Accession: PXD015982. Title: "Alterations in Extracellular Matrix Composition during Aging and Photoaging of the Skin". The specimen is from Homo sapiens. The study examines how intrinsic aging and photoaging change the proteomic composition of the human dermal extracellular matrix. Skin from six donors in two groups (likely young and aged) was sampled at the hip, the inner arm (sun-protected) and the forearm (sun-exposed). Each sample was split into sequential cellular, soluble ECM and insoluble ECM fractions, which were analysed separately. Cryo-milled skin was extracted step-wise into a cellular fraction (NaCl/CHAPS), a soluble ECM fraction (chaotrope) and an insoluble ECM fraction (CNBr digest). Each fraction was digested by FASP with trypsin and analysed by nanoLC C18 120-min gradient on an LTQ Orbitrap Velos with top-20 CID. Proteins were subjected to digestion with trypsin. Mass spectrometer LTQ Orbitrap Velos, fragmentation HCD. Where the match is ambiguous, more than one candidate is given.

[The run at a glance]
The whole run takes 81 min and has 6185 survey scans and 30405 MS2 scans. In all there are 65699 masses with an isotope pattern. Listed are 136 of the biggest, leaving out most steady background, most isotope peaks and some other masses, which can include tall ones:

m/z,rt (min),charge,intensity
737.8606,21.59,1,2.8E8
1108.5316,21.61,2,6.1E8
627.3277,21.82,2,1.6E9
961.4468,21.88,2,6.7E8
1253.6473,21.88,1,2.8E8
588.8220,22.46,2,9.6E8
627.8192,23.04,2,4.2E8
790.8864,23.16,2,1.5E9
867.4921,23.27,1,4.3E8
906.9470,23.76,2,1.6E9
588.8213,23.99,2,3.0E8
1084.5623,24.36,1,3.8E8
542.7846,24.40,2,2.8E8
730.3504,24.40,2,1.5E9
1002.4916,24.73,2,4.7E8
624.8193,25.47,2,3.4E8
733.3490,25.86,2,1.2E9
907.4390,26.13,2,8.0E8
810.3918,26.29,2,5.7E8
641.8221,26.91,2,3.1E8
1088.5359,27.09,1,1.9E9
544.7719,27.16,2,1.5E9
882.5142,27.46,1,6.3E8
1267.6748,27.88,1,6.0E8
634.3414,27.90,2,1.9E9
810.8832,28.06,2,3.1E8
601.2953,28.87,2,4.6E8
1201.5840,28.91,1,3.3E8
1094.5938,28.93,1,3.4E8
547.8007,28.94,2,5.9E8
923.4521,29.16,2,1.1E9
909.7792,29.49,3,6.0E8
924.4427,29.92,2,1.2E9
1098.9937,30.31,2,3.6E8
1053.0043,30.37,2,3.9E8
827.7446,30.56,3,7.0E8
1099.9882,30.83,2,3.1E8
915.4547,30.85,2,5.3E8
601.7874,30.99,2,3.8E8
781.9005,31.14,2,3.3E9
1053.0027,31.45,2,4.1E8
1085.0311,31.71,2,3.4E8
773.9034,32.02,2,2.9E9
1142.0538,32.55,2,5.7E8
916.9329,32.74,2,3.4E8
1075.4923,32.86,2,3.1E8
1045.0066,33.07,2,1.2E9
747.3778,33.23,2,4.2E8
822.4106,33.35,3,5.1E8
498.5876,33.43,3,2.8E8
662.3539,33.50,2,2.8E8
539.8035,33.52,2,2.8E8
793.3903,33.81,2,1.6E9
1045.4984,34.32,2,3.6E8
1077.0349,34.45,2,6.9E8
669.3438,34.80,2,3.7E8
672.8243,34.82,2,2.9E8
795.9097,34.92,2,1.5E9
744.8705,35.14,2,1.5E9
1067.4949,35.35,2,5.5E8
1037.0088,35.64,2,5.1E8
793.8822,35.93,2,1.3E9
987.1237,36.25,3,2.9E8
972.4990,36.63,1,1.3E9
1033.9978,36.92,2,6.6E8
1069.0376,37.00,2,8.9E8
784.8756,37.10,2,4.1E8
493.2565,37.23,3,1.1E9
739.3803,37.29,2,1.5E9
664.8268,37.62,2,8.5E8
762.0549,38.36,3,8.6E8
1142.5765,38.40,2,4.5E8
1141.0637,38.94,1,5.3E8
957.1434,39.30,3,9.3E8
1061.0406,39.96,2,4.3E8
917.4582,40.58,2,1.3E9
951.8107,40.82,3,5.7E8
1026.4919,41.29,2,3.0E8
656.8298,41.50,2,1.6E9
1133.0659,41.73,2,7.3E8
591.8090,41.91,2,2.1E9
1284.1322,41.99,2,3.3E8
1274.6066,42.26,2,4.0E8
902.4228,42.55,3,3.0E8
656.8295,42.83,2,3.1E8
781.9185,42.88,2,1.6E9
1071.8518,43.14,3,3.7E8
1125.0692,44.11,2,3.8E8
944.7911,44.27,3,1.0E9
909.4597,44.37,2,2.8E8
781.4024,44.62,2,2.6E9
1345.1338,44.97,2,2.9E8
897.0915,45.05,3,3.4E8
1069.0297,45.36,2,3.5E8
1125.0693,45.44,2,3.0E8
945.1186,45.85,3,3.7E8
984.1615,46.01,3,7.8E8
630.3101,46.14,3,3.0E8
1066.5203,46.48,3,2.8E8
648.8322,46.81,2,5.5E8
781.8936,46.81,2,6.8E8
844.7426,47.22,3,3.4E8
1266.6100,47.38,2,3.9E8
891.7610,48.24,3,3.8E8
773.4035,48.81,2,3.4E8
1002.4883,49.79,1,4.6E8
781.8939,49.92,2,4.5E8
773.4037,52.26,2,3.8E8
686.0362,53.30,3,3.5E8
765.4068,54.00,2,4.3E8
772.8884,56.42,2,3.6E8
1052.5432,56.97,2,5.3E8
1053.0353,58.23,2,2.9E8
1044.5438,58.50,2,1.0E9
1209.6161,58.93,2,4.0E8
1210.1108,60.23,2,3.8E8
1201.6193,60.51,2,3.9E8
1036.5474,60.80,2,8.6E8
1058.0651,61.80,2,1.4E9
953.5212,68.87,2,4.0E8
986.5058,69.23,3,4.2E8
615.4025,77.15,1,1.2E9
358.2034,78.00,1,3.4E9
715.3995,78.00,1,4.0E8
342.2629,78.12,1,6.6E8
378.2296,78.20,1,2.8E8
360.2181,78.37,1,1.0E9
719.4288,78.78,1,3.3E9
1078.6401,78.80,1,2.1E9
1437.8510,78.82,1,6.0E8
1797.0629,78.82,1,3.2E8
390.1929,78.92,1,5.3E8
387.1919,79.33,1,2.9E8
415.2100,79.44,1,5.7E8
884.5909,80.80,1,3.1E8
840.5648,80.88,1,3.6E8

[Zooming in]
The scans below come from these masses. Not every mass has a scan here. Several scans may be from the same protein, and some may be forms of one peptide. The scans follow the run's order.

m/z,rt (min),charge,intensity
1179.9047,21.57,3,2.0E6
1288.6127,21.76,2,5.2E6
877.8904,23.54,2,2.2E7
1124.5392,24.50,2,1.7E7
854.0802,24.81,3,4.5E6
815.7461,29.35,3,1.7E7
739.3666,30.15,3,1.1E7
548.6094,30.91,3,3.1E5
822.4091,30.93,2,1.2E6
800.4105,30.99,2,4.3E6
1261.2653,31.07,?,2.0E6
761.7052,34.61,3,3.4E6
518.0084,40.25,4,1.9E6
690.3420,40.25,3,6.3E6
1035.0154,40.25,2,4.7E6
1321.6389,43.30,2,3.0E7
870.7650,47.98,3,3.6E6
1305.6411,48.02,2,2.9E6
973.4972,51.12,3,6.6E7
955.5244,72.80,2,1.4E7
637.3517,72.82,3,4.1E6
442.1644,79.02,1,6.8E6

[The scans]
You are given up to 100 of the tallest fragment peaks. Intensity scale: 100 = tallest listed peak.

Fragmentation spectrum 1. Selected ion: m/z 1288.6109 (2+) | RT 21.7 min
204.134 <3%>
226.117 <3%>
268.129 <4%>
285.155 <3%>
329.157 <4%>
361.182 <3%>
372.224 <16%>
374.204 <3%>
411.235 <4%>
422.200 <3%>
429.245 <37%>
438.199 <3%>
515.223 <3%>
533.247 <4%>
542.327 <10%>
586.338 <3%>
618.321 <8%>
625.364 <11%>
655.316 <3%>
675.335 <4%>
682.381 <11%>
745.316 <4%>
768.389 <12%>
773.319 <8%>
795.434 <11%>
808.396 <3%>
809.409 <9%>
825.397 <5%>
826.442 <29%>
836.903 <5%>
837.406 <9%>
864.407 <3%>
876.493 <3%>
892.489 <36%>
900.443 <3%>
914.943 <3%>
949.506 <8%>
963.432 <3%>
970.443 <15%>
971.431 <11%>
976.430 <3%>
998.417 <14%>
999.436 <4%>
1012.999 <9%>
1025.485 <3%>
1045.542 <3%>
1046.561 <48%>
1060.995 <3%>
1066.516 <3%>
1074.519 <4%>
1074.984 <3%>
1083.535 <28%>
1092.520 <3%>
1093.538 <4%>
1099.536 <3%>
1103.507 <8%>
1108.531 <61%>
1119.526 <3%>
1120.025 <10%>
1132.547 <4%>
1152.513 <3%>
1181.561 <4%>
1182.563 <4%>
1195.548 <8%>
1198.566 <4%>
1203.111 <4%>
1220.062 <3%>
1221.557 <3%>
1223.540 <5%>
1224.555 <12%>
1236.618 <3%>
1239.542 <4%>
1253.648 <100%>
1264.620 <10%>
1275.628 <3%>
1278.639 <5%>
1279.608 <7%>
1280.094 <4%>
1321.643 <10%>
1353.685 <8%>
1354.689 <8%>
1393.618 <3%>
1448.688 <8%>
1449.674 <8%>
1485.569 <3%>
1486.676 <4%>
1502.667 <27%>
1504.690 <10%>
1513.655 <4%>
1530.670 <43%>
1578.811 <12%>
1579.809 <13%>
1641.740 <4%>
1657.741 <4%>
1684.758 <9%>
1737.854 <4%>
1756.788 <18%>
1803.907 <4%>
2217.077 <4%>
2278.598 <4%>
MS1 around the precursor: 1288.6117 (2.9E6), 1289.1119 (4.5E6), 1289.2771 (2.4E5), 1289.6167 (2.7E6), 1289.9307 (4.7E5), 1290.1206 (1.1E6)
Peak labels: 204.134: y2; 226.117: PGA internal; 268.129: GPP(ox) internal; 329.157: b3; 372.224: y4; 422.200: PGPP(ox)G internal; 429.245: y5; 515.223: b5; 533.247: PGAP(ox)GH internal; 625.364: y7; 682.381: y8; 745.316: a8; 773.319: b8; 795.434: y9; 892.489: y10; 949.506: y11; 970.443: a11; 971.431: a11 iso1; 976.430: b22²⁺; 998.417: b11; 999.436: b11 iso1; 1046.561: y12; 1074.519: b24²⁺; 1152.513: b13; 1195.548: a14; 1223.540: b14; 1279.608: p-H2O²⁺; 1280.094: p-NH3²⁺; 1353.685: y15; 1354.689: y15 iso1; 1393.618: b16; 1502.667: a17; 1513.655: b17-NH3; 1530.670: b17; 1578.811: y18; 1579.809: y18 iso1; 1684.758: b19; 1803.907: y21
ID: GDRGENGSPGAPGAP(ox)GHPGPP(ox)GPVGPAGK
Estimated confidence: 70%
Alternative assignments: anything else (prob. 30%)

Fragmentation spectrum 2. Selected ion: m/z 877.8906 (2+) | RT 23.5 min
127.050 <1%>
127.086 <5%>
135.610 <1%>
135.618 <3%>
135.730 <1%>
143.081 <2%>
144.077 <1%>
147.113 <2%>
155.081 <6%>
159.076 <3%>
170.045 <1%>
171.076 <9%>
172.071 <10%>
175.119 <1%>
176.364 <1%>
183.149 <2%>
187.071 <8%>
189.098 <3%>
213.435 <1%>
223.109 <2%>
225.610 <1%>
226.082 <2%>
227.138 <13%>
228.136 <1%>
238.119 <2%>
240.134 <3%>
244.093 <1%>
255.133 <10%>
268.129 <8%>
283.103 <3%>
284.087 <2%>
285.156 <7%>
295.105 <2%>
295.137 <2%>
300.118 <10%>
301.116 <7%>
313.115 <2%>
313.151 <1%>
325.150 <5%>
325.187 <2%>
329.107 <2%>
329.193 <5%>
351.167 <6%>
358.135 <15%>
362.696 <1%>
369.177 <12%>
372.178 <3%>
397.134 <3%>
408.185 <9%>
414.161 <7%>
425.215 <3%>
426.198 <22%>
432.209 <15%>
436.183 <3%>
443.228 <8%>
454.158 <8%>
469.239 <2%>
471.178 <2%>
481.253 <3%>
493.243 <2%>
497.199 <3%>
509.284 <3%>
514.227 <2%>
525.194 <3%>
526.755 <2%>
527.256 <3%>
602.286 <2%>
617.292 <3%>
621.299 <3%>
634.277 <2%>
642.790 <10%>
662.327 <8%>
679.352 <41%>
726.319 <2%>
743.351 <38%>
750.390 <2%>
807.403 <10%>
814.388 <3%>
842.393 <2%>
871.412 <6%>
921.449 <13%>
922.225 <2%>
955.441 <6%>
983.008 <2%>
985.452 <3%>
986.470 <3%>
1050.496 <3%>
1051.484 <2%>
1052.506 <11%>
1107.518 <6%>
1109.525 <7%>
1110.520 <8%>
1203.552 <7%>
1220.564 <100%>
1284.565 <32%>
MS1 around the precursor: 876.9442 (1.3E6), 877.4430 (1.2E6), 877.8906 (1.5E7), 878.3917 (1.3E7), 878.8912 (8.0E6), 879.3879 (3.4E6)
Peak labels: 159.076: a2; 175.119: y1; 187.071: b2; 268.129: P(ox)GP internal; 283.103: b3-H2O; 284.087: b3-NH3; 285.156: NGL internal; 300.118: P(ox)GE internal; 301.116: b3; 329.193: y3; 358.135: b4; 414.161: P(ox)GEN internal; 471.178: P(ox)GENG internal; 509.284: y5-CH4SO; 634.277: y13-NH3²⁺; 642.790: y13²⁺; 679.352: y7-CH4SO; 726.319: y7-NH3; 743.351: y7; 750.390: y8-CH4SO; 807.403: y9-CH4SO; 814.388: y8; 871.412: y9; 921.449: y10-CH4SO; 985.452: y10; 986.470: y10 iso1; 1050.496: y11-CH4SO; 1051.484: y11-CH4SO iso1; 1107.518: y12-CH4SO; 1220.564: y13-CH4SO; 1284.565: y13
ID: GENGLP(ox)GENGAP(ox)GPM(ox)GPR
Estimated confidence: 50%
Alternative assignments: GENGLP(ox)GENGAP(ox)GP(ox)MGPR (prob. 15%); anything else (prob. 35%)

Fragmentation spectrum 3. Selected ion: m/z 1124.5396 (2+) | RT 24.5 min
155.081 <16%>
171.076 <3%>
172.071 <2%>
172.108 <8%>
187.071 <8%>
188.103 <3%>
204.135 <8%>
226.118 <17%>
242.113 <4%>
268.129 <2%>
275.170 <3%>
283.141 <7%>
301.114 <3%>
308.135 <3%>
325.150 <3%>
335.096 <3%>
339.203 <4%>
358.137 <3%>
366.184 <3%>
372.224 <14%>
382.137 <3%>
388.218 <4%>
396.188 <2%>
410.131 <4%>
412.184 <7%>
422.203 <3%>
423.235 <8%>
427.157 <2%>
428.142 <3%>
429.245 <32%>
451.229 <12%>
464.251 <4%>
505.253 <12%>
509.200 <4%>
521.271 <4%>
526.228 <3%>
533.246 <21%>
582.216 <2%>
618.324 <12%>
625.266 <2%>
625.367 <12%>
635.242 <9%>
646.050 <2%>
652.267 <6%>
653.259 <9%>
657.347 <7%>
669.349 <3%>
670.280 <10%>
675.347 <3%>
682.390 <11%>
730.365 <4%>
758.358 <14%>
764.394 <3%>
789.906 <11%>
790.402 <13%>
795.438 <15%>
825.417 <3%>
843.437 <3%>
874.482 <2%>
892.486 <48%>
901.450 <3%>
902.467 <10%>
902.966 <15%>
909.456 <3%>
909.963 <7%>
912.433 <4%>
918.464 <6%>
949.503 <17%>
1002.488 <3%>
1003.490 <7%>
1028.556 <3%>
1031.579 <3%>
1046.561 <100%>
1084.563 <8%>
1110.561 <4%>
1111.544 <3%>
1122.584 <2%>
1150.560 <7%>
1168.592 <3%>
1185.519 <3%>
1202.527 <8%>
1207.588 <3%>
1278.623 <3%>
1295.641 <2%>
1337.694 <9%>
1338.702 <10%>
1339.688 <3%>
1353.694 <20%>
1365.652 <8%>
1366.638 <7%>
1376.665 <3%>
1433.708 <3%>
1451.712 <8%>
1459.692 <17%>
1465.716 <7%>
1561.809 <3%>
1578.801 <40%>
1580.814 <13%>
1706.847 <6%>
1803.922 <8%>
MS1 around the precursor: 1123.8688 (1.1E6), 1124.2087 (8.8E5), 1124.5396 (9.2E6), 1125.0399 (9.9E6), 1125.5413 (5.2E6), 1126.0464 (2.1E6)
Peak labels: 155.081: PG internal; 171.076: P(ox)G internal; 172.071: NG internal; 187.071: b2; 204.135: y2; 226.118: PGA internal; 242.113: GSP internal; 268.129: GPP(ox) internal; 275.170: y3; 283.141: GAPG internal; 301.114: b3; 325.150: GPP(ox)G internal; 358.137: b4; 372.224: y4; 396.188: PGAP(ox)G internal; 422.203: PGPP(ox)G internal; 427.157: b5-H2O; 428.142: b5-NH3; 429.245: y5; 464.251: PP(ox)GPV internal; 521.271: PP(ox)GPVG internal; 533.246: P(ox)GAPGH internal; 582.216: b7-NH3; 625.367: y7; 652.267: b8-H2O; 653.259: b8-NH3; 669.349: y15²⁺; 670.280: b8; 682.390: y8; 789.906: y18²⁺; 790.402: y18²⁺ iso1; 795.438: y9; 825.417: y19²⁺; 892.486: y10; 902.467: y21²⁺; 902.966: y21²⁺ iso1; 949.503: y11; 1046.561: y12; 1202.527: b14; 1337.694: y15; 1338.702: y15 iso1; 1339.688: y15 iso2; 1578.801: y18; 1706.847: y20; 1803.922: y21
ID: GENGSPGAP(ox)GAPGHPGPP(ox)GPVGPAGK
Estimated confidence: 70%
Alternative assignments: GENGSPGAPGAP(ox)GHPGPP(ox)GPVGPAGK (prob. 5%); anything else (prob. 25%)

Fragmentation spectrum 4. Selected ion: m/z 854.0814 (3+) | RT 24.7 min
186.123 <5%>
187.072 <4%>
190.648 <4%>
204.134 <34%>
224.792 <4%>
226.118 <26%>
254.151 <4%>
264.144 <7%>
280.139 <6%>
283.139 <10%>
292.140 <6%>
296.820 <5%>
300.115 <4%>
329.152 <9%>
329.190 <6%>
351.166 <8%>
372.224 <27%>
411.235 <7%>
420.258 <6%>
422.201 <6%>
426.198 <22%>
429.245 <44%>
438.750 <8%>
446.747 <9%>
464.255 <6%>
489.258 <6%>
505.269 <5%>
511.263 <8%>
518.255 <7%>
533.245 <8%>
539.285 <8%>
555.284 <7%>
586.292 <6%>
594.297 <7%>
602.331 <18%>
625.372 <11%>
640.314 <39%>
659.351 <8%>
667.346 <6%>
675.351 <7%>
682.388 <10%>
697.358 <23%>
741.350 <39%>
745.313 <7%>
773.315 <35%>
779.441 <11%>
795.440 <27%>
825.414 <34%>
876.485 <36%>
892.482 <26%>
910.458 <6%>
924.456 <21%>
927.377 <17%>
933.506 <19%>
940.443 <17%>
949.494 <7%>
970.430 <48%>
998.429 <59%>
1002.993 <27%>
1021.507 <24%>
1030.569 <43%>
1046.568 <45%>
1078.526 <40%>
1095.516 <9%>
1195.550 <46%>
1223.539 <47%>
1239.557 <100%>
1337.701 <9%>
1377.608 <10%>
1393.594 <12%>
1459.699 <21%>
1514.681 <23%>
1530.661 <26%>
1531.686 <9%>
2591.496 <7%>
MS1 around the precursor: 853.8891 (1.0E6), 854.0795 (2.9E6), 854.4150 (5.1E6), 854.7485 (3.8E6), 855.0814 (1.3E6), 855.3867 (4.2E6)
Peak labels: 186.123: y2-H2O; 204.134: y2; 226.118: PGA internal; 254.151: GPV internal; 283.139: GAPG internal; 292.140: PGH internal; 329.152: b3; 372.224: y4; 422.201: P(ox)GPPG internal; 429.245: y5; 438.750: y10²⁺; 505.269: PPGPVG internal; 625.372: y7; 682.388: y8; 745.313: a8; 773.315: b8; 779.441: y9; 876.485: y10; 927.377: b10; 933.506: y11; 970.430: a11; 998.429: b11; 1046.568: y12; 1195.550: a14; 1223.539: b14; 1337.701: y15; 1377.608: b16; 1514.681: b17
ID: GDRGENGSPGAPGAPGHP(ox)GPPGPVGPAGK
Estimated confidence: 25%
Alternative assignments: GDRGENGSPGAPGAP(ox)GHPGPPGPVGPAGK (prob. 25%); GDRGENGSPGAPGAPGHPGPP(ox)GPVGPAGK (prob. 20%); anything else (prob. 30%)

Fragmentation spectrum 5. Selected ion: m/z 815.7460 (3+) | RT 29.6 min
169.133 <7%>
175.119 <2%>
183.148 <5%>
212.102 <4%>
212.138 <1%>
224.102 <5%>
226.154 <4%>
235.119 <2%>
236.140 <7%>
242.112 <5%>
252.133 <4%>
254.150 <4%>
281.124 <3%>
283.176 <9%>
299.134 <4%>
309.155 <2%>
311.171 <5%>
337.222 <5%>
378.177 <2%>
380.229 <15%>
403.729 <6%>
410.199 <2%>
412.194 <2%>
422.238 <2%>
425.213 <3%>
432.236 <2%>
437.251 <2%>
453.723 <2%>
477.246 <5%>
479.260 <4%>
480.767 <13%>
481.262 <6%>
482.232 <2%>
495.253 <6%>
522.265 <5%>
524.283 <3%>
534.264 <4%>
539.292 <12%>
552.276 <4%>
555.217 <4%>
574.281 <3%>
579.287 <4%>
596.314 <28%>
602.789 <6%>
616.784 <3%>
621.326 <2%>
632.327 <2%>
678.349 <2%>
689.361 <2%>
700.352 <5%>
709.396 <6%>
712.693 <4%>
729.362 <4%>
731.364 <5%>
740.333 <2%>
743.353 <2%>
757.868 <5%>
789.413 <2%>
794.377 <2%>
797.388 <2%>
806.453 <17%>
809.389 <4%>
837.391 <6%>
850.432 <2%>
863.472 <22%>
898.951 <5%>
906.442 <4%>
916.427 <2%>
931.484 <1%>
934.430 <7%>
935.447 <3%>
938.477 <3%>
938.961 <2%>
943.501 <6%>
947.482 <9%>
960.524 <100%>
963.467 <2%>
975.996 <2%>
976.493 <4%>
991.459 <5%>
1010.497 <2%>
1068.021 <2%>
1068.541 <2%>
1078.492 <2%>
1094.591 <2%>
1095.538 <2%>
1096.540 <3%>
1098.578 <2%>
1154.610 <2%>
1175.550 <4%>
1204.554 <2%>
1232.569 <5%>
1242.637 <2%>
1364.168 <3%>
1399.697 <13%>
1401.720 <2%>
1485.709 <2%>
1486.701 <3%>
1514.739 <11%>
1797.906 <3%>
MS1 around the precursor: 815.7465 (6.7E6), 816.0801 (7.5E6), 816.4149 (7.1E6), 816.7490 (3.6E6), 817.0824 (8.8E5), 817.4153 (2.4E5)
Peak labels: 175.119: y1; 224.102: GPS-H2O internal; 226.154: a3; 235.119: HP internal; 236.140: b3-H2O; 242.112: GPS internal; 252.133: GPP internal; 254.150: b3; 283.176: a4; 299.134: GPSG internal; 309.155: GPPG internal; 311.171: b4; 380.229: PPGK internal; 403.729: y8²⁺; 422.238: PGPIG internal; 425.213: y4-NH3; 432.236: y9²⁺; 477.246: b6-H2O; 480.767: y10²⁺; 481.262: y10²⁺ iso1; 495.253: b6; 522.265: y5-NH3; 524.283: a7; 534.264: b7-H2O; 539.292: y5; 552.276: b7; 579.287: y6-NH3; 596.314: y6; 602.789: b14²⁺; 621.326: y13²⁺; 700.352: y15²⁺; 709.396: y7; 731.364: y24³⁺; 743.353: b17²⁺; 757.868: y16²⁺; 789.413: y8-NH3; 806.453: y8; 850.432: y18²⁺; 863.472: y9; 898.951: y19²⁺; 931.484: b11; 938.477: y20-H2O²⁺; 938.961: y20-NH3²⁺; 943.501: y10-NH3; 947.482: y20²⁺; 960.524: y10; 975.996: y21²⁺; 976.493: y21²⁺ iso1; 1010.497: y22-H2O²⁺; 1068.021: y23²⁺; 1096.540: y24²⁺; 1154.610: y12; 1399.697: y15; 1485.709: b17; 1486.701: b17 iso1; 1514.739: y16
ID: GPVGPSGPPGKDGTSGHPGPIGPP(ox)GPR
Estimated confidence: 65%
Alternative assignments: anything else (prob. 35%)

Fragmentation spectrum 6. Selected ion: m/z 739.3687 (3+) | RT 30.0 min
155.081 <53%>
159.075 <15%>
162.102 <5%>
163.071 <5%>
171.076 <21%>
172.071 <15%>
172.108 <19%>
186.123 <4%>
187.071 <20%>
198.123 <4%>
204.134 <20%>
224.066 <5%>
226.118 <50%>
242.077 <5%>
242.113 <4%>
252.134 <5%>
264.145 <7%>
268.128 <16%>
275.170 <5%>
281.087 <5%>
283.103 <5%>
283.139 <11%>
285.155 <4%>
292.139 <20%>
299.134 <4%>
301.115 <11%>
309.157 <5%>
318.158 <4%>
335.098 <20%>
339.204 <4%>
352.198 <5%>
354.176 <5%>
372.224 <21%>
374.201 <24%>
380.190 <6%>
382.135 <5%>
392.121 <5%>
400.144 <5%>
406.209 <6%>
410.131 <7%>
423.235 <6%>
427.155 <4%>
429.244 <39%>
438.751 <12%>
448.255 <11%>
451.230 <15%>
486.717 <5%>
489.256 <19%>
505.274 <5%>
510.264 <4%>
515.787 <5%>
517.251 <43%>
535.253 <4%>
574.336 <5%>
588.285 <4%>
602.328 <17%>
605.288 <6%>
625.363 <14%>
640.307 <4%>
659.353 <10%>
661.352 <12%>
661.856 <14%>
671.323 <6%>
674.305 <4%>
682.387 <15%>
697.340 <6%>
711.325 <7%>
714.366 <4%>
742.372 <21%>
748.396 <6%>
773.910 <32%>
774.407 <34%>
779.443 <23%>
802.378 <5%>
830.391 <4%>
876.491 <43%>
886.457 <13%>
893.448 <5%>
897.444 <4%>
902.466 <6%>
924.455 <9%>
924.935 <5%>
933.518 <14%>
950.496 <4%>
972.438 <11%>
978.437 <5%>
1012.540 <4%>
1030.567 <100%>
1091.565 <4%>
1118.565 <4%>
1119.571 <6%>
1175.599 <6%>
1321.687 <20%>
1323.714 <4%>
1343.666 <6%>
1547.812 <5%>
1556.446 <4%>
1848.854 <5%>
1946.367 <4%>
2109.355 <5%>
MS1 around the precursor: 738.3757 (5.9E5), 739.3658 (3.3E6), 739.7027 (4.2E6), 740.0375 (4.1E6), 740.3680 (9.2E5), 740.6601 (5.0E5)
Peak labels: 159.075: a2; 186.123: y2-H2O; 187.071: b2; 204.134: y2; 226.118: PGA internal; 242.113: GSP internal; 252.134: PGP internal; 275.170: y3; 283.103: b3-H2O; 283.139: GAPG internal; 292.139: PGH internal; 299.134: GSPG internal; 301.115: b3; 309.157: GPPG internal; 372.224: y4; 380.190: PGAPG internal; 406.209: PGPPG internal; 427.155: b5-H2O; 429.244: y5; 438.751: y10²⁺; 448.255: PPGPV internal; 451.230: PGAPGA internal; 505.274: PPGPVG internal; 515.787: y12²⁺; 517.251: PGAPGH internal; 625.363: y7; 661.352: y15²⁺; 661.856: y15²⁺ iso1; 682.387: y8; 773.910: y18²⁺; 774.407: y18²⁺ iso1; 779.443: y9; 876.491: y10; 886.457: y21²⁺; 933.518: y11; 1030.567: y12; 1321.687: y15
ID: GENGSPGAPGAPGHPGPPGPVGPAGK
Estimated confidence: 99%

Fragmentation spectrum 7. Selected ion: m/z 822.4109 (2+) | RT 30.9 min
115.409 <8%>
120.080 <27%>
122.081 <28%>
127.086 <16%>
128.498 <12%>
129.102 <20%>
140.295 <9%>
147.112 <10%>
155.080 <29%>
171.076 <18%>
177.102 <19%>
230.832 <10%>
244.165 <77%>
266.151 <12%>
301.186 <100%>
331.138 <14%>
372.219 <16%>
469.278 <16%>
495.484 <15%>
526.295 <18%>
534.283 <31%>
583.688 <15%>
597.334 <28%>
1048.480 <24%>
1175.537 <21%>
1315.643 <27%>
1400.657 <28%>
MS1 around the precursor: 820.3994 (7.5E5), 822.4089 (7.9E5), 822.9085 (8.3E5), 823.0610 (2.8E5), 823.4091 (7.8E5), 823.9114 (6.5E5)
Peak labels: 127.086: GP-CO internal; 129.102: y1-H2O; 147.112: y1; 155.080: GP internal; 244.165: y2; 301.186: y3; 372.219: y4; 469.278: y5; 526.295: y6; 1175.537: b13; 1400.657: b16
ID: GSKGESGVDGLMGPAGPK
Estimated confidence: 90%

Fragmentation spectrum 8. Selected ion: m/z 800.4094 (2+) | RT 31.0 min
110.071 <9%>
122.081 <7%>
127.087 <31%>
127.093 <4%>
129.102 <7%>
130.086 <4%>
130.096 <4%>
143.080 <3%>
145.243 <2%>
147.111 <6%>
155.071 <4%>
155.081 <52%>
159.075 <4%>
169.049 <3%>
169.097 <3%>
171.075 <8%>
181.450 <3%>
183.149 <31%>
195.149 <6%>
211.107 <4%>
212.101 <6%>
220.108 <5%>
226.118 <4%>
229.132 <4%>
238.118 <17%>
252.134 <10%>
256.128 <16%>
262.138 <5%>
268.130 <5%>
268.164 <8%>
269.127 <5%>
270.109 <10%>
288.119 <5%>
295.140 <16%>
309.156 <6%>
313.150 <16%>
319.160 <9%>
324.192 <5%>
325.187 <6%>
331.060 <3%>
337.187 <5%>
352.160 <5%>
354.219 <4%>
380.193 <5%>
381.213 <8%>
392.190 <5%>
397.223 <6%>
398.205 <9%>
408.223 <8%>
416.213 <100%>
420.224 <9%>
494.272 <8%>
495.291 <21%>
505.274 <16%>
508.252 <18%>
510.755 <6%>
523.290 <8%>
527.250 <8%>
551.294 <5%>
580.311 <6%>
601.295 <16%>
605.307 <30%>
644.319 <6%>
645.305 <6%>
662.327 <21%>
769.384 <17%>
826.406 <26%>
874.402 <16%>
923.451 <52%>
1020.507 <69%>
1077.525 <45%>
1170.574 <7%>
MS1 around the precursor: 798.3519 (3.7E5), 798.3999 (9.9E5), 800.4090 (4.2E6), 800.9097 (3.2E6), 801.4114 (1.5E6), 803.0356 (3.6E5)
Peak labels: 127.087: a2; 129.102: y1-H2O; 130.086: y1-NH3; 147.111: y1; 155.081: b2; 159.075: TG internal; 169.097: PA internal; 226.118: QP internal; 238.118: b3-H2O; 252.134: GPP internal; 256.128: b3; 262.138: y2; 268.164: GPI internal; 270.109: PGD internal; 295.140: b4-H2O; 309.156: GPPG internal; 313.150: b4; 319.160: y3; 325.187: GPIG internal; 380.193: PGPAG internal; 392.190: b5-H2O; 398.205: y4-H2O; 416.213: y4; 420.224: PPGPA internal; 495.291: a6; 505.274: b6-H2O; 508.252: PGPAGQ internal; 510.755: y11²⁺; 523.290: b6; 527.250: y5-NH3; 580.311: b7; 601.295: y6; 769.384: y8; 826.406: y9; 923.451: y10; 1020.507: y11; 1077.525: y12
ID: GPTGPIGPPGPAGQPGDK
Estimated confidence: 99%

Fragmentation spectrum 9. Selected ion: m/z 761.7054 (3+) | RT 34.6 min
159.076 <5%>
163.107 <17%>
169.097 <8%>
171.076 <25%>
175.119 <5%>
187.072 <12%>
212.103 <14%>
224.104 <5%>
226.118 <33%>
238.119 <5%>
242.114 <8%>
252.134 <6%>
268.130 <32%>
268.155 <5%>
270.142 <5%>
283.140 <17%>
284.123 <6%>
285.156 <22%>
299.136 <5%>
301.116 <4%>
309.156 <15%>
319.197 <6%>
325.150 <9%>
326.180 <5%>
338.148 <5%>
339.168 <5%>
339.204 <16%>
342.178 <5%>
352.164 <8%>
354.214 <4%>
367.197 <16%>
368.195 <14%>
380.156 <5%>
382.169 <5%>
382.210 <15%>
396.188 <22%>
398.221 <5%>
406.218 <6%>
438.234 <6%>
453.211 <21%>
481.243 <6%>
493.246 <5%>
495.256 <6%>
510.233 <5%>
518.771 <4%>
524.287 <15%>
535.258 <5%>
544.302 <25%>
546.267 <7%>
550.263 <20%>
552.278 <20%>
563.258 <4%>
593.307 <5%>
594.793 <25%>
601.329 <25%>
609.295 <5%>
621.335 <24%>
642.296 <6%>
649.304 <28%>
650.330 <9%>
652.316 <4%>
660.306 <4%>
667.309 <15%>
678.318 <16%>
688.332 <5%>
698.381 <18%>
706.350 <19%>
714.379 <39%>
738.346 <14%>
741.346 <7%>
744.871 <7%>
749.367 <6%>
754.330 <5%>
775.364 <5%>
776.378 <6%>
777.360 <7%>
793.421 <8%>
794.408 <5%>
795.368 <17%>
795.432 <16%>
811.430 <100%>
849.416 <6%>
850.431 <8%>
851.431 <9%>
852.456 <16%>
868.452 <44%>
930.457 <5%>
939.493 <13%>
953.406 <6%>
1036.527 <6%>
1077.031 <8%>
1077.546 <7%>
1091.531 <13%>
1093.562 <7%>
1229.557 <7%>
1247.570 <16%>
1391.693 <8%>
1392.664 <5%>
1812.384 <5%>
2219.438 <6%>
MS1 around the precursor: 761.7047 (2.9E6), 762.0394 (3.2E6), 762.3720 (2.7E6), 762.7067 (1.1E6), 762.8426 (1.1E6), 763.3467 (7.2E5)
Peak labels: nothing assigned
ID: no reliable match

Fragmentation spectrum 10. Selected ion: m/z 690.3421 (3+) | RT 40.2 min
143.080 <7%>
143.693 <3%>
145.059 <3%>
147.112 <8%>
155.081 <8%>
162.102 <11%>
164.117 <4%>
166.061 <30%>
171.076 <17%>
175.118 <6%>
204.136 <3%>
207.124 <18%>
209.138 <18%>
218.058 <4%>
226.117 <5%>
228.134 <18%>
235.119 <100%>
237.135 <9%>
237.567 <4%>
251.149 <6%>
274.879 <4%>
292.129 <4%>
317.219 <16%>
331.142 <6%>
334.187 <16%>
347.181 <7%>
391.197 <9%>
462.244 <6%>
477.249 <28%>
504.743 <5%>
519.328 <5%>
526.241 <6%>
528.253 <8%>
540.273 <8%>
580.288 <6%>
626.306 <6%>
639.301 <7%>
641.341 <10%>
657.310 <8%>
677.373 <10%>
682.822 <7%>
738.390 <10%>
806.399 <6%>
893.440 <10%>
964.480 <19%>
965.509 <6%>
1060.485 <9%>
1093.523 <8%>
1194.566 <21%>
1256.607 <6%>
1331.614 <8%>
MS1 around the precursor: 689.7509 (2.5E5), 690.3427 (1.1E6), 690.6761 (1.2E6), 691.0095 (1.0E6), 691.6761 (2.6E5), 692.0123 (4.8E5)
Peak labels: 147.112: y1; 207.124: a2; 209.138: HV-CO internal; 218.058: C(cam)G internal; 228.134: VQ internal; 235.119: b2; 237.135: HV internal; 251.149: IH internal; 292.129: QY internal; 317.219: y3; 331.142: LC(cam)G internal; 334.187: b3; 391.197: VQY internal; 462.244: b4; 477.249: y4; 528.253: HVQY internal; 580.288: b10-NH3²⁺; 657.310: y12-H2O²⁺; 677.373: y6; 738.390: b6; 806.399: y7; 893.440: y8; 964.480: y9; 1093.523: y10; 1194.566: y11; 1331.614: y12
ID: PHVQYIHTEASESLC(cam)GLK
Estimated confidence: 99%

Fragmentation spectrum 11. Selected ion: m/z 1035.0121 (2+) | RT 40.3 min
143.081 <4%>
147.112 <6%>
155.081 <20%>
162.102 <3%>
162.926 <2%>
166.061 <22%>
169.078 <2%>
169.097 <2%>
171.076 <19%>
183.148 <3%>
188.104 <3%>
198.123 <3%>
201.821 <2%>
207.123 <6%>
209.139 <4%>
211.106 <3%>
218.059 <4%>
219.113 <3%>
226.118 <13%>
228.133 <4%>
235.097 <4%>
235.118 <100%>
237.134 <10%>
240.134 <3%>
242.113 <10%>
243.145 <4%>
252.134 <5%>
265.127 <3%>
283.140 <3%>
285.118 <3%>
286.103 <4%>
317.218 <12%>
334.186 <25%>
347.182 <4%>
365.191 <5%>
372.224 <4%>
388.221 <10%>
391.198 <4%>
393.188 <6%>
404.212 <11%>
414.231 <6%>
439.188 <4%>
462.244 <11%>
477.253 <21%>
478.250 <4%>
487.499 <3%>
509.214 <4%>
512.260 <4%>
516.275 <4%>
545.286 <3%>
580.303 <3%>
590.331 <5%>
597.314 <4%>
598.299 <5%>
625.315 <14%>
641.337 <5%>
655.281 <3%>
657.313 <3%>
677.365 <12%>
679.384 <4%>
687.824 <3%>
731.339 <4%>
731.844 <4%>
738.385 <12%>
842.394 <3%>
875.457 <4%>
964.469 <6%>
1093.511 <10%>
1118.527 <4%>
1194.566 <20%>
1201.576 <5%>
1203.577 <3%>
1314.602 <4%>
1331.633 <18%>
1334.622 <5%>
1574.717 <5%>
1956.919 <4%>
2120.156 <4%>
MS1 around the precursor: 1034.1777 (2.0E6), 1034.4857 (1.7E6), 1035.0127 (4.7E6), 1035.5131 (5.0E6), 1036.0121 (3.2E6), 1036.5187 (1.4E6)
Same neutral mass as scan 10, in a different charge state and at about the same time. The peaks in common include scan 10's y1, y3, y4, y6, y9, y10, y11 and y12.
Peak labels: 147.112: y1; 207.123: a2; 209.139: HV-CO internal; 218.059: C(cam)G internal; 228.133: VQ internal; 235.118: b2; 237.134: HV internal; 317.218: y3; 334.186: b3; 365.191: HVQ internal; 391.198: VQY internal; 439.188: HTEA internal; 462.244: b4; 477.253: y4; 478.250: y4 iso1; 590.331: y5; 597.314: a5; 625.315: b5; 657.313: y12-H2O²⁺; 677.365: y6; 687.824: b12-H2O²⁺; 731.339: b13-H2O²⁺; 731.844: b13-NH3²⁺; 738.385: b6; 875.457: b7; 964.469: y9; 1093.511: y10; 1194.566: y11; 1314.602: y12-NH3; 1331.633: y12
ID: PHVQYIHTEASESLC(cam)GLK
Estimated confidence: 99%

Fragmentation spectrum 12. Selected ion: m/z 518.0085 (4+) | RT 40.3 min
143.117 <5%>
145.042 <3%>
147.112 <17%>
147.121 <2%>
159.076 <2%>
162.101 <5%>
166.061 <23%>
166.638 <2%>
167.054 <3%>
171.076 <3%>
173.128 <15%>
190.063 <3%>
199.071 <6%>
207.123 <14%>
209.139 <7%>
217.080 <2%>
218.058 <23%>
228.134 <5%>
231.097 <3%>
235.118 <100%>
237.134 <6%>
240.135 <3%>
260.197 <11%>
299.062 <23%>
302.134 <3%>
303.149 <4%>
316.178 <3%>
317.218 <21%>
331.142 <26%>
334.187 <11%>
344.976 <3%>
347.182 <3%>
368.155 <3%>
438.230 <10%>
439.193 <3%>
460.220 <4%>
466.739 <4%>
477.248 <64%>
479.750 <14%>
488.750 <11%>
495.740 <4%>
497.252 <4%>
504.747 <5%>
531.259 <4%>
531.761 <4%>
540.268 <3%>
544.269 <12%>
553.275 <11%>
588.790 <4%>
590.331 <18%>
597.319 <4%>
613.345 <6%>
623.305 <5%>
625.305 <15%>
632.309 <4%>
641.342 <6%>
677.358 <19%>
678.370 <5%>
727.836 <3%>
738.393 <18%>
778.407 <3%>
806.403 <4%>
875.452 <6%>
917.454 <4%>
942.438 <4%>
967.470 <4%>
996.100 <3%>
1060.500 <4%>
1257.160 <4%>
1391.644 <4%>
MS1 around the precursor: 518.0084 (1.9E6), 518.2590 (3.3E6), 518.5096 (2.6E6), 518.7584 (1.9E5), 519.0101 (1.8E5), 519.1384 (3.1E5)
Same neutral mass as scan 10, at another charge and at about the same time. The peaks in common include scan 10's b2, b3, b6, y1, y3, y4, y6 and y7.
Peak labels: 147.112: y1; 159.076: AS internal; 190.063: C(cam)G-CO internal; 199.071: SE-H2O internal; 207.123: a2; 209.139: HV-CO internal; 217.080: SE internal; 218.058: C(cam)G internal; 228.134: VQ internal; 231.097: TE internal; 235.118: b2; 237.134: HV internal; 260.197: y2; 302.134: TEA internal; 316.178: b3-H2O; 317.218: y3; 331.142: LC(cam)G internal; 334.187: b3; 368.155: HTE internal; 438.230: b7²⁺; 439.193: HTEA internal; 460.220: y4-NH3; 477.248: y4; 479.750: b8-H2O²⁺; 488.750: b8²⁺; 544.269: b9-H2O²⁺; 553.275: b9²⁺; 588.790: b10²⁺; 590.331: y5; 597.319: a5; 623.305: b11-H2O²⁺; 625.305: b5; 632.309: b11²⁺; 677.358: y6; 678.370: y6 iso1; 738.393: b6; 806.403: y7; 875.452: b7
ID: PHVQYIHTEASESLC(cam)GLK
Estimated confidence: 99%

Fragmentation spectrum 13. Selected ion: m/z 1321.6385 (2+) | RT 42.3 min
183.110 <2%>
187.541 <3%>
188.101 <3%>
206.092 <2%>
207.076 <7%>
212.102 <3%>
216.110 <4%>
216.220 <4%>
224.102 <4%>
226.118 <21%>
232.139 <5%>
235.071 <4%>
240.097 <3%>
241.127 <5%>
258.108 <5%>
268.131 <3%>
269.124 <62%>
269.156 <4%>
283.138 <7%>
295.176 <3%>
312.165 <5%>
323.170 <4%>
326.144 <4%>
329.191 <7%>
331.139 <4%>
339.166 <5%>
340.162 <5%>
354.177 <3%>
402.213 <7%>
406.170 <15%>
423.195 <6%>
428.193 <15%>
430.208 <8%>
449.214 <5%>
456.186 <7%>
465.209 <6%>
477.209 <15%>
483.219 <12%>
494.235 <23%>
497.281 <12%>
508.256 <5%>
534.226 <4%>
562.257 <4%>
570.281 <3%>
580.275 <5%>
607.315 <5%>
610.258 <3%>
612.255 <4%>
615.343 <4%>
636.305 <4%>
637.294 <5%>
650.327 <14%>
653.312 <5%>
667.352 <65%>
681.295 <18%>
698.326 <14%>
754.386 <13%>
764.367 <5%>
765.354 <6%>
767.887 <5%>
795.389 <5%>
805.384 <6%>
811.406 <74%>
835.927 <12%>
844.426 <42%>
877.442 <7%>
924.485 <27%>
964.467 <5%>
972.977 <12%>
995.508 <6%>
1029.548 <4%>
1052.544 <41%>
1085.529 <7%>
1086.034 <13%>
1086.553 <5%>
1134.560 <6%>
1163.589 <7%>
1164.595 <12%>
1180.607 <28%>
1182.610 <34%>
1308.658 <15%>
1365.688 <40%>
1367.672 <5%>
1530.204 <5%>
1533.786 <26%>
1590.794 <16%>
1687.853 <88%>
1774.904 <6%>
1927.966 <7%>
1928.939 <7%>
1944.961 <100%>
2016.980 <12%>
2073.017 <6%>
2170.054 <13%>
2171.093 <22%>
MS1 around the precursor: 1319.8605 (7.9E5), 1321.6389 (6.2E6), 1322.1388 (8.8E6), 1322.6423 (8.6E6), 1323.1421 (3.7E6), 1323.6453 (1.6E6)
Peak labels: 212.102: NP internal; 226.118: PGA internal; 240.097: P(ox)GS-H2O internal; 258.108: P(ox)GS internal; 268.131: P(ox)GP internal; 269.124: PGN internal; 283.138: GPAG internal; 312.165: y3-NH3; 323.170: PGPA internal; 326.144: GNPG internal; 329.191: y3; 339.166: PGAP(ox) internal; 340.162: NPGA internal; 354.177: PAGQ internal; 423.195: PGNPG internal; 456.186: b5-NH3; 483.219: PGAP(ox)GS internal; 494.235: PGNPGA internal; 497.281: y5; 508.256: PGPAGQ internal; 610.258: b7-NH3; 650.327: y7-NH3; 667.352: y7; 681.295: b8-NH3; 698.326: b8; 754.386: y8; 811.406: y9; 835.927: y19-NH3²⁺; 844.426: y19²⁺; 924.485: y10; 964.467: y22-NH3²⁺; 972.977: y22²⁺; 995.508: y11; 1052.544: y12; 1085.529: y25²⁺; 1086.034: y25²⁺ iso1; 1086.553: y25²⁺ iso2; 1163.589: y13-NH3; 1180.607: y13; 1308.658: y14; 1365.688: y15; 1533.786: y17; 1590.794: y18; 1687.853: y19; 1774.904: y20; 1927.966: y22-NH3; 1928.939: y22-NH3 iso1; 1944.961: y22; 2073.017: y24; 2170.054: y25; 2171.093: y25 iso1
ID: GFPGNPGAP(ox)GSPGPAGQQGAIGSP(ox)GPAGPR
Estimated confidence: 75%
Alternative assignments: anything else (prob. 25%)

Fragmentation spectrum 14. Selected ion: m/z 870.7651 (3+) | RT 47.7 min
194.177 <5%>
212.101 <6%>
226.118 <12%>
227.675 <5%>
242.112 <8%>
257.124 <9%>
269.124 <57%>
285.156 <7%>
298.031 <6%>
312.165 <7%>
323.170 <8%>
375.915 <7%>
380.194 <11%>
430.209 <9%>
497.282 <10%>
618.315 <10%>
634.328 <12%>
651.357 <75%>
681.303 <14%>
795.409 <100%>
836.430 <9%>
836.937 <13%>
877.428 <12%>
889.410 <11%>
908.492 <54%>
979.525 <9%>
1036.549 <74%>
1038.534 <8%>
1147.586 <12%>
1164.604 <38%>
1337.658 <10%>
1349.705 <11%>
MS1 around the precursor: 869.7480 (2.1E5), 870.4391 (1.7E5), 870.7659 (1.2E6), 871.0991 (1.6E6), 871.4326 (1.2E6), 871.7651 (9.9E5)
Peak labels: 212.101: NP internal; 226.118: PGA internal; 242.112: PGS internal; 257.124: QQ internal; 269.124: PGN internal; 312.165: y3-NH3; 323.170: PGAP internal; 380.194: PGAPG internal; 497.282: y5; 634.328: y7-NH3; 651.357: y7; 681.303: b8-NH3; 836.430: y19²⁺; 836.937: y19²⁺ iso1; 908.492: y10; 979.525: y11; 1036.549: y12; 1147.586: y13-NH3; 1164.604: y13; 1349.705: y15
ID: GFPGNPGAPGSPGPAGQQGAIGSPGPAGPR
Estimated confidence: 90%

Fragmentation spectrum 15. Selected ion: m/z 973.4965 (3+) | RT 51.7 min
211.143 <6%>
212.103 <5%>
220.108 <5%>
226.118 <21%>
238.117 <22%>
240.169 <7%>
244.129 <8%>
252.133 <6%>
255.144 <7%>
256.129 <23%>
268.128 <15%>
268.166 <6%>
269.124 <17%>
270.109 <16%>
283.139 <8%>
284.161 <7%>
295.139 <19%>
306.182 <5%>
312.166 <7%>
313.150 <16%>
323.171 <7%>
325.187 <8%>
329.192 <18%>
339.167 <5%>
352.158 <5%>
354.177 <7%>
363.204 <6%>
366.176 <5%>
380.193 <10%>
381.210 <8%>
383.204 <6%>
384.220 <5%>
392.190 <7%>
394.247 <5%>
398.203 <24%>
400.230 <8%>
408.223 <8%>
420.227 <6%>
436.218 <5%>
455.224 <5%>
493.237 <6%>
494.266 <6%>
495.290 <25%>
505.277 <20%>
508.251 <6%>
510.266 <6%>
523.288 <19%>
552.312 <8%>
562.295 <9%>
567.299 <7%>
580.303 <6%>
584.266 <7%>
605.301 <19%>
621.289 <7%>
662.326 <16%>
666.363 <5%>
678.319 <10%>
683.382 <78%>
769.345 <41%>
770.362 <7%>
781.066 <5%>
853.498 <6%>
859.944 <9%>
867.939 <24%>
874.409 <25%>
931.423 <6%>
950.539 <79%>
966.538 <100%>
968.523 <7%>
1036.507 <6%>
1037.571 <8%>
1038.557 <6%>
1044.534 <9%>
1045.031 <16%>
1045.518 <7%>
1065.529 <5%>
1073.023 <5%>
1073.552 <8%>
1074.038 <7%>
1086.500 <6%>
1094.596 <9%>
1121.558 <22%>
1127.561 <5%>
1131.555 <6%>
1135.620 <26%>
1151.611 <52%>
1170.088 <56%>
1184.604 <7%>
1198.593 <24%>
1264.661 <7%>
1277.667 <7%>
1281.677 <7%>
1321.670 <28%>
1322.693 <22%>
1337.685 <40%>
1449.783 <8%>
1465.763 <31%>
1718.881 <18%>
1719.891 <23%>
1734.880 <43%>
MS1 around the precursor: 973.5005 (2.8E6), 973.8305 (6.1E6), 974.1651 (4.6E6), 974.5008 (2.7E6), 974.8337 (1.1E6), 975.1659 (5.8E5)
Relative to scan 8, the neutral mass is about 1318.66 Da heavier. Recurring here: that scan's b3, b4, b6 and b7. Moved by the same mass, divided by the ion's charge: that scan's y1 to 1465.763 (y16 here), y4 to 1734.880 (y19 here), y11²⁺ to 1170.088 (y26²⁺ here).
Peak labels: 211.143: PI internal; 226.118: QP internal; 238.117: b3-H2O; 244.129: DK internal; 252.133: GPP internal; 255.144: y2-NH3; 256.129: b3; 268.166: GPI internal; 270.109: PGD internal; 283.139: GQP internal; 284.161: P(ox)GL internal; 295.139: b4-H2O; 312.166: y3-NH3; 313.150: b4; 323.171: PGPA internal; 325.187: GPIG internal; 329.192: y3; 354.177: PAGQ internal; 380.193: PGPAG internal; 383.204: y4-NH3; 392.190: b5-H2O; 398.203: PGDK internal; 400.230: y4; 420.227: PPGPA internal; 455.224: PGDKG internal; 495.290: a6; 505.277: b6-H2O; 508.251: PGPAGQ internal; 523.288: b6; 552.312: a7; 562.295: b7-H2O; 580.303: b7; 584.266: PGDKGE internal; 666.363: y7-NH3; 683.382: y7; 853.498: y9; 867.939: y19²⁺; 966.538: y10; 1037.571: y11; 1044.534: y23²⁺; 1045.031: y23²⁺ iso1; 1045.518: y23²⁺ iso2; 1073.023: y24²⁺; 1094.596: y12; 1121.558: y25²⁺; 1151.611: y13; 1170.088: y26²⁺; 1184.604: b14; 1198.593: y27²⁺; 1281.677: b15; 1321.670: b16-NH3; 1322.693: b16-NH3 iso1; 1337.685: y15; 1465.763: y16; 1734.880: y19
ID: GPTGPIGPPGPAGQPGDKGEGGAP(ox)GLP(ox)GIAGPR
Estimated confidence: 70%
Alternative assignments: anything else (prob. 30%)

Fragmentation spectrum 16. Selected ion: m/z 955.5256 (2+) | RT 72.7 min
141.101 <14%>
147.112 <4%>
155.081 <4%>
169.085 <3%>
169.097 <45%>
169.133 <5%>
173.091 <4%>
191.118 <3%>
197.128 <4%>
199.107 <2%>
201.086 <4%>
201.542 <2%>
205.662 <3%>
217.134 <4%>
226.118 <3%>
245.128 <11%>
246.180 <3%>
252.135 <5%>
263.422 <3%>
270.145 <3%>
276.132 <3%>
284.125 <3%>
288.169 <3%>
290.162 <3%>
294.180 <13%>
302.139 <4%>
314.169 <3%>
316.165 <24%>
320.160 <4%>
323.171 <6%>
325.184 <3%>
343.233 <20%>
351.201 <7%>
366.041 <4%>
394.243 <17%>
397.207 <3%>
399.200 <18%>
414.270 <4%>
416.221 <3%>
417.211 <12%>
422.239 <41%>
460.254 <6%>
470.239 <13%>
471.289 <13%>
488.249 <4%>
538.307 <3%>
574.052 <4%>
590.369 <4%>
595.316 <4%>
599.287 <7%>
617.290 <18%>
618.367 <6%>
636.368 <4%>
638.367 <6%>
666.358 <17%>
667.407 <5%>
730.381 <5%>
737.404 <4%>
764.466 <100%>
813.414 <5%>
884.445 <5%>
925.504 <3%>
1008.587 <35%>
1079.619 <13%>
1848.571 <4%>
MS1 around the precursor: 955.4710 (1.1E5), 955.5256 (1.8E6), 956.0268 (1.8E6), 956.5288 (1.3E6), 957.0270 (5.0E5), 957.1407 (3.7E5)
Peak labels: 141.101: a2; 147.112: y1; 155.081: TA-H2O internal; 169.097: b2; 169.133: PV-CO internal; 173.091: TA internal; 197.128: PV internal; 201.086: AE internal; 217.134: PF-CO internal; 226.118: GAP internal; 245.128: PF internal; 246.180: y2; 252.135: TAP-H2O internal; 270.145: TAP internal; 284.125: TAE-H2O internal; 288.169: a3; 294.180: PPV internal; 302.139: TAE internal; 314.169: AEL internal; 316.165: b3; 320.160: AFT internal; 325.184: PVGA internal; 343.233: y3; 351.201: PPVG internal; 399.200: b4-H2O; 414.270: y4; 417.211: b4; 422.239: PPVGA internal; 460.254: a5; 470.239: b5-H2O; 471.289: y5; 488.249: b5; 538.307: PFPPV internal; 595.316: PFPPVG internal; 599.287: b6-H2O; 617.290: b6; 638.367: y13-H2O²⁺; 667.407: y7; 730.381: b7; 764.466: y8; 813.414: b8-H2O; 884.445: b9-H2O; 1008.587: y10; 1079.619: y11
ID: PAFTAELTAPFPPVGAPVK
Estimated confidence: 99%

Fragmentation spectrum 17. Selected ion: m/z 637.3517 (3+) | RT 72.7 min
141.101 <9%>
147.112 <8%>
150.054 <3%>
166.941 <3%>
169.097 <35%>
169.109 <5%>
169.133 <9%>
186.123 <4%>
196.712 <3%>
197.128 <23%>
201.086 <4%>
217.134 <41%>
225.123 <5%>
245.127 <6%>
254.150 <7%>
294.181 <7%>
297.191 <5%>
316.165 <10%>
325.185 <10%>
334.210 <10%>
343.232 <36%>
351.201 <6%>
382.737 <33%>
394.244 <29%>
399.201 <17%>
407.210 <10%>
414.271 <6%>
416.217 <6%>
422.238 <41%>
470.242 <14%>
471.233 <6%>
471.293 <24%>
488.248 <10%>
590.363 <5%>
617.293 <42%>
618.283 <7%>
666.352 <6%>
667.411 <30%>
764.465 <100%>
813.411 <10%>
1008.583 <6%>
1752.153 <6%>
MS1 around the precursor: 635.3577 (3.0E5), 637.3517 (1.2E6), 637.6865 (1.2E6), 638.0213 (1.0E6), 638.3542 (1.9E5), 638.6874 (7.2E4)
The same neutral mass as scan 16, in a different charge state and at about the same time. The peaks in common include that scan's b6, y1, y3, y4, y5, y7, y8 and y10.
Peak labels: 141.101: a2; 147.112: y1; 169.097: b2; 169.133: PV-CO internal; 197.128: PV internal; 201.086: AE internal; 217.134: PF-CO internal; 245.127: PF internal; 254.150: PVG internal; 294.181: PPV internal; 316.165: b3; 325.185: PVGA internal; 334.210: y7²⁺; 343.232: y3; 351.201: PPVG internal; 382.737: y8²⁺; 399.201: b4-H2O; 414.271: y4; 422.238: PPVGA internal; 470.242: b5-H2O; 471.293: y5; 488.248: b5; 617.293: b6; 667.411: y7; 764.465: y8; 813.411: b8-H2O; 1008.583: y10
ID: PAFTAELTAPFPPVGAPVK
Estimated confidence: 99%

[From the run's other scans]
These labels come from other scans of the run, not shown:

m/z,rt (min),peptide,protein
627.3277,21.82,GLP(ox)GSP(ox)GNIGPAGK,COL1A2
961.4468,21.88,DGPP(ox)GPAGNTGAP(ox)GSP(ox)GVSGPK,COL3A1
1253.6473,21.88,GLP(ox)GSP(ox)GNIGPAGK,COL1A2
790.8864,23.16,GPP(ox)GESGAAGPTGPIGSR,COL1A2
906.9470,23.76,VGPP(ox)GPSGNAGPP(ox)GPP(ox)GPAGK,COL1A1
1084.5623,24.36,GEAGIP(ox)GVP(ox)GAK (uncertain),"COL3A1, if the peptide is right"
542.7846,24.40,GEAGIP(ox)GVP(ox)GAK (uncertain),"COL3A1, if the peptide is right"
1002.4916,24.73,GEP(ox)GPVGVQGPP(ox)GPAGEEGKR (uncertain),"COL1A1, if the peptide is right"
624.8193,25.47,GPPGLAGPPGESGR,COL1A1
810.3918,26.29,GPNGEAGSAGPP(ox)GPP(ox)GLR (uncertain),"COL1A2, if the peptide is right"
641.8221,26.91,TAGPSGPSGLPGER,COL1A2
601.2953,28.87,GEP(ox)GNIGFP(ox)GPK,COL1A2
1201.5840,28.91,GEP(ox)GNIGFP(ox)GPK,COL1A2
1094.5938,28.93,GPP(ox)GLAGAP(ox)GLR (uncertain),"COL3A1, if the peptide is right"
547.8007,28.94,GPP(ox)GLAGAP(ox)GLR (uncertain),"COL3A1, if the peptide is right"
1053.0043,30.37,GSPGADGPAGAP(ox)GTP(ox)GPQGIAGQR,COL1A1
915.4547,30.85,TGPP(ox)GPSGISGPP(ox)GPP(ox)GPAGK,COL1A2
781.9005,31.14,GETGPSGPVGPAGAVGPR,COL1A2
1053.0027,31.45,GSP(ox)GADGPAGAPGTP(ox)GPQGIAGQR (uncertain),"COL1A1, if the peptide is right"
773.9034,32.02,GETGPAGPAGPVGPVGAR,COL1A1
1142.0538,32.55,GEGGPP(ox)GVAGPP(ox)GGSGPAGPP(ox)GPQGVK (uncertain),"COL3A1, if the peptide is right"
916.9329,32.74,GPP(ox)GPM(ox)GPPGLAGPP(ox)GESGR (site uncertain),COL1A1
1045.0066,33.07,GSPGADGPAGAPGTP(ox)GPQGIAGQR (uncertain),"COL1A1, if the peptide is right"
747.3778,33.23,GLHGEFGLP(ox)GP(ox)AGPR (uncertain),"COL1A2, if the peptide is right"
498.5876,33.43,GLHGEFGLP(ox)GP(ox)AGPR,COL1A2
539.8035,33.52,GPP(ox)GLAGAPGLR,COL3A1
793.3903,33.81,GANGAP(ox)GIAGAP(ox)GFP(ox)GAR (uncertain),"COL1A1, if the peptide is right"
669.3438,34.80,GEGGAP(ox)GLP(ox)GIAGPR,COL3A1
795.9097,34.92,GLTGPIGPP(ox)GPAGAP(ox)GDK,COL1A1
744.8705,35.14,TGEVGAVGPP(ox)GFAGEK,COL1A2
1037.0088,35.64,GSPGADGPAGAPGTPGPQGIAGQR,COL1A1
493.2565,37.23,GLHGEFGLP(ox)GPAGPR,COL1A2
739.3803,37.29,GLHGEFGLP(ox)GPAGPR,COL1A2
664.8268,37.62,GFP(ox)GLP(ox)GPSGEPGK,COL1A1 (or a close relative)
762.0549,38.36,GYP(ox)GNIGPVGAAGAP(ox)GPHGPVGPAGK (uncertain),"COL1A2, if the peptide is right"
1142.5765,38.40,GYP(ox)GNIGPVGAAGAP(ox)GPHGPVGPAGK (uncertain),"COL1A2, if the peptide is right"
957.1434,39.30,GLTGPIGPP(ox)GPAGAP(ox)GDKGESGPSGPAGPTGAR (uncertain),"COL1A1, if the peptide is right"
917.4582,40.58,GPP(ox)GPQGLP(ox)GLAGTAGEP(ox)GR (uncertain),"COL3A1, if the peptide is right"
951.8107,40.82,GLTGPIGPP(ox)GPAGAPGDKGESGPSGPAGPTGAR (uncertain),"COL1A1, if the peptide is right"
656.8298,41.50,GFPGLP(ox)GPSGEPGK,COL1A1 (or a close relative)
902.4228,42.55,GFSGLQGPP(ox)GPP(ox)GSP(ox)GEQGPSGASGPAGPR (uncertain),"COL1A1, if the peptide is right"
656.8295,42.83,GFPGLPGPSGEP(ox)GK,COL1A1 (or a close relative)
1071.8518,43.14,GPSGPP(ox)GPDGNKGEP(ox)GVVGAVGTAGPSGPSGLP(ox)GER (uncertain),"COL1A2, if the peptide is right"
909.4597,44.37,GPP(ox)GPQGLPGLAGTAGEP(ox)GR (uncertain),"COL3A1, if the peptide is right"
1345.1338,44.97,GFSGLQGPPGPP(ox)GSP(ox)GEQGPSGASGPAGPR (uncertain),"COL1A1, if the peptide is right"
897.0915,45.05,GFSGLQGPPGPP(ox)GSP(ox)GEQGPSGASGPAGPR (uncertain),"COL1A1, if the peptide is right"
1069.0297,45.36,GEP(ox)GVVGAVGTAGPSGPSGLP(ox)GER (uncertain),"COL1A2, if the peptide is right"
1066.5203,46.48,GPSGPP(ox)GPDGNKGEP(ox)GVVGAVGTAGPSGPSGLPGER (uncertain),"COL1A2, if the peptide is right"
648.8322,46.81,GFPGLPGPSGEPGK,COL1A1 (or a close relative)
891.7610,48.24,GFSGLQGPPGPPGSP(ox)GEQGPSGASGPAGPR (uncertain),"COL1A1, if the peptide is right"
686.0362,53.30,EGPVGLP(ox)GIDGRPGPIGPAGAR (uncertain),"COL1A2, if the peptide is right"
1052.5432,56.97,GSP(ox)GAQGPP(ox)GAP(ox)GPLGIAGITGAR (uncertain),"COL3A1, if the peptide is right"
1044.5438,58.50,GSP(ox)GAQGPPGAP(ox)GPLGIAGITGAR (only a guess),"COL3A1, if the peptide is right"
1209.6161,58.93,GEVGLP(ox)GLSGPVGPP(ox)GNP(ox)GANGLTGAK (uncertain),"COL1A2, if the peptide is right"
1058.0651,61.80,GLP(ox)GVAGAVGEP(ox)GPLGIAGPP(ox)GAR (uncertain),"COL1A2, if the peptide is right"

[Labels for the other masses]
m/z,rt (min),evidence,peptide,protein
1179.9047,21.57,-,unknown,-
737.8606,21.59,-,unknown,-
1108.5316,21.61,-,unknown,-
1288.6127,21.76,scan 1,GDRGENGSPGAPGAP(ox)GHPGPP(ox)GPVGPAGK (uncertain),"COL3A1, if the peptide is right"
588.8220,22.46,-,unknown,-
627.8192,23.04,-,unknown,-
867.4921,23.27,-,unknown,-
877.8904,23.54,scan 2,GENGLP(ox)GENGAP(ox)GPM(ox)GPR (uncertain),"COL3A1, if the peptide is right"
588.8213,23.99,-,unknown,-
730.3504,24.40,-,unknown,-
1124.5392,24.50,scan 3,GENGSPGAP(ox)GAPGHPGPP(ox)GPVGPAGK (uncertain),"COL3A1, if the peptide is right"
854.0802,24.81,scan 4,GDRGENGSPGAPGAPGHP(ox)GPPGPVGPAGK (only a guess),"COL3A1, if the peptide is right"
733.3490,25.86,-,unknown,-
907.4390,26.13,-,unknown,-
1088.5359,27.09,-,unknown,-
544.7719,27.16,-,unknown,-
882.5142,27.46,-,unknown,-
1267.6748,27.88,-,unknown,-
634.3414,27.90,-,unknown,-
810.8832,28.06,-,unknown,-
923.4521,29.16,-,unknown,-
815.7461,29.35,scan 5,GPVGPSGPPGKDGTSGHPGPIGPP(ox)GPR (uncertain),"COL3A1, if the peptide is right"
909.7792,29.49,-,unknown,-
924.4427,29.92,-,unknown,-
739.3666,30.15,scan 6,GENGSPGAPGAPGHPGPPGPVGPAGK,COL3A1
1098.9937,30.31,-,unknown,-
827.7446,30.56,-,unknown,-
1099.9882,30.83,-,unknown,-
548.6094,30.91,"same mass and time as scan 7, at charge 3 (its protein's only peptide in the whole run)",GSKGESGVDGLMGPAGPK,COL21A1 (rests on one peptide)
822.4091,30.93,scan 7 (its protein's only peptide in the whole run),GSKGESGVDGLMGPAGPK,COL21A1 (rests on one peptide)
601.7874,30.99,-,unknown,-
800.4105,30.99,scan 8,GPTGPIGPPGPAGQPGDK,COL3A1
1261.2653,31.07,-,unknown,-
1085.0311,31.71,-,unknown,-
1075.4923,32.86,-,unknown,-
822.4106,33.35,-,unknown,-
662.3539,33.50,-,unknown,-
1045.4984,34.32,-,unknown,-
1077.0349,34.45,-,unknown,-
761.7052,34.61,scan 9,unknown,-
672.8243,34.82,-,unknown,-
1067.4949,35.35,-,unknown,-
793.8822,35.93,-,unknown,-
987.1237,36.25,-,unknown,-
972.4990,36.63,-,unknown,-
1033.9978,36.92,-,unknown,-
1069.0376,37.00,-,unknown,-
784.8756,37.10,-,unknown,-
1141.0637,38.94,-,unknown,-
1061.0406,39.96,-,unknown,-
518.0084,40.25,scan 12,PHVQYIHTEASESLC(cam)GLK,TIMP3
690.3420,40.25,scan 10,PHVQYIHTEASESLC(cam)GLK,TIMP3
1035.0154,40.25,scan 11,PHVQYIHTEASESLC(cam)GLK,TIMP3
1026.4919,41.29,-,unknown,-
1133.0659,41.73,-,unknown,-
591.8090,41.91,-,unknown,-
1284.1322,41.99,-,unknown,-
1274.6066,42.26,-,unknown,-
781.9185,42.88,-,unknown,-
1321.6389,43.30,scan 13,GFPGNPGAP(ox)GSPGPAGQQGAIGSP(ox)GPAGPR (uncertain),"COL3A1, if the peptide is right"
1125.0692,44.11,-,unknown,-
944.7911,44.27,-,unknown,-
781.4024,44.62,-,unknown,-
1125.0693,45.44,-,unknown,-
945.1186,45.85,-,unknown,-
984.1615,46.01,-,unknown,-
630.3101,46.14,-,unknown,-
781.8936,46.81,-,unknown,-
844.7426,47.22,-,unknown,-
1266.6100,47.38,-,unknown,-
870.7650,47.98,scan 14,GFPGNPGAPGSPGPAGQQGAIGSPGPAGPR,COL3A1
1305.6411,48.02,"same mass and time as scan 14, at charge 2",GFPGNPGAPGSPGPAGQQGAIGSPGPAGPR,COL3A1
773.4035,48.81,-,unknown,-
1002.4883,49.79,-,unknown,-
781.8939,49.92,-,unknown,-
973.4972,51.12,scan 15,GPTGPIGPPGPAGQPGDKGEGGAP(ox)GLP(ox)GIAGPR (uncertain),"COL3A1, if the peptide is right"
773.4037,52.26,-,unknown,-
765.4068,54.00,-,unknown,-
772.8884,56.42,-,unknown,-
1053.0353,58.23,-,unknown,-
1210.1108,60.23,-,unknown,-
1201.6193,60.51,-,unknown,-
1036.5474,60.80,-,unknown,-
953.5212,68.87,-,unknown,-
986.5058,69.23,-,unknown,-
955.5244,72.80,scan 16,PAFTAELTAPFPPVGAPVK,COL8A1
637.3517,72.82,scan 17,PAFTAELTAPFPPVGAPVK,COL8A1
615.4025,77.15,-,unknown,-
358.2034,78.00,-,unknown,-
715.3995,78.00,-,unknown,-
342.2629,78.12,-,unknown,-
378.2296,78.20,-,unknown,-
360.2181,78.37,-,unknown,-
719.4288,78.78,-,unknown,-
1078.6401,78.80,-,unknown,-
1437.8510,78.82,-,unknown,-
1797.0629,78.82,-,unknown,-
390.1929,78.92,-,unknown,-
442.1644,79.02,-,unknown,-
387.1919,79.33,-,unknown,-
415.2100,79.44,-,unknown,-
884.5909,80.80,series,"likely a PEG-type polymer or detergent, in a series with steps of C2H4O",-
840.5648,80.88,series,"likely a PEG-type polymer or detergent, in a series with steps of C2H4O",-

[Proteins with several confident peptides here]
- Scans 6, 8 and 14: 3 peptides of Collagen alpha-1(III) chain (COL3A1, P02461). These scans cover residues 762-779, 1035-1060 and 1110-1139 of its 1466 residues. Scans 1, 2, 3, 4, 5, 13 and 15 may belong here too.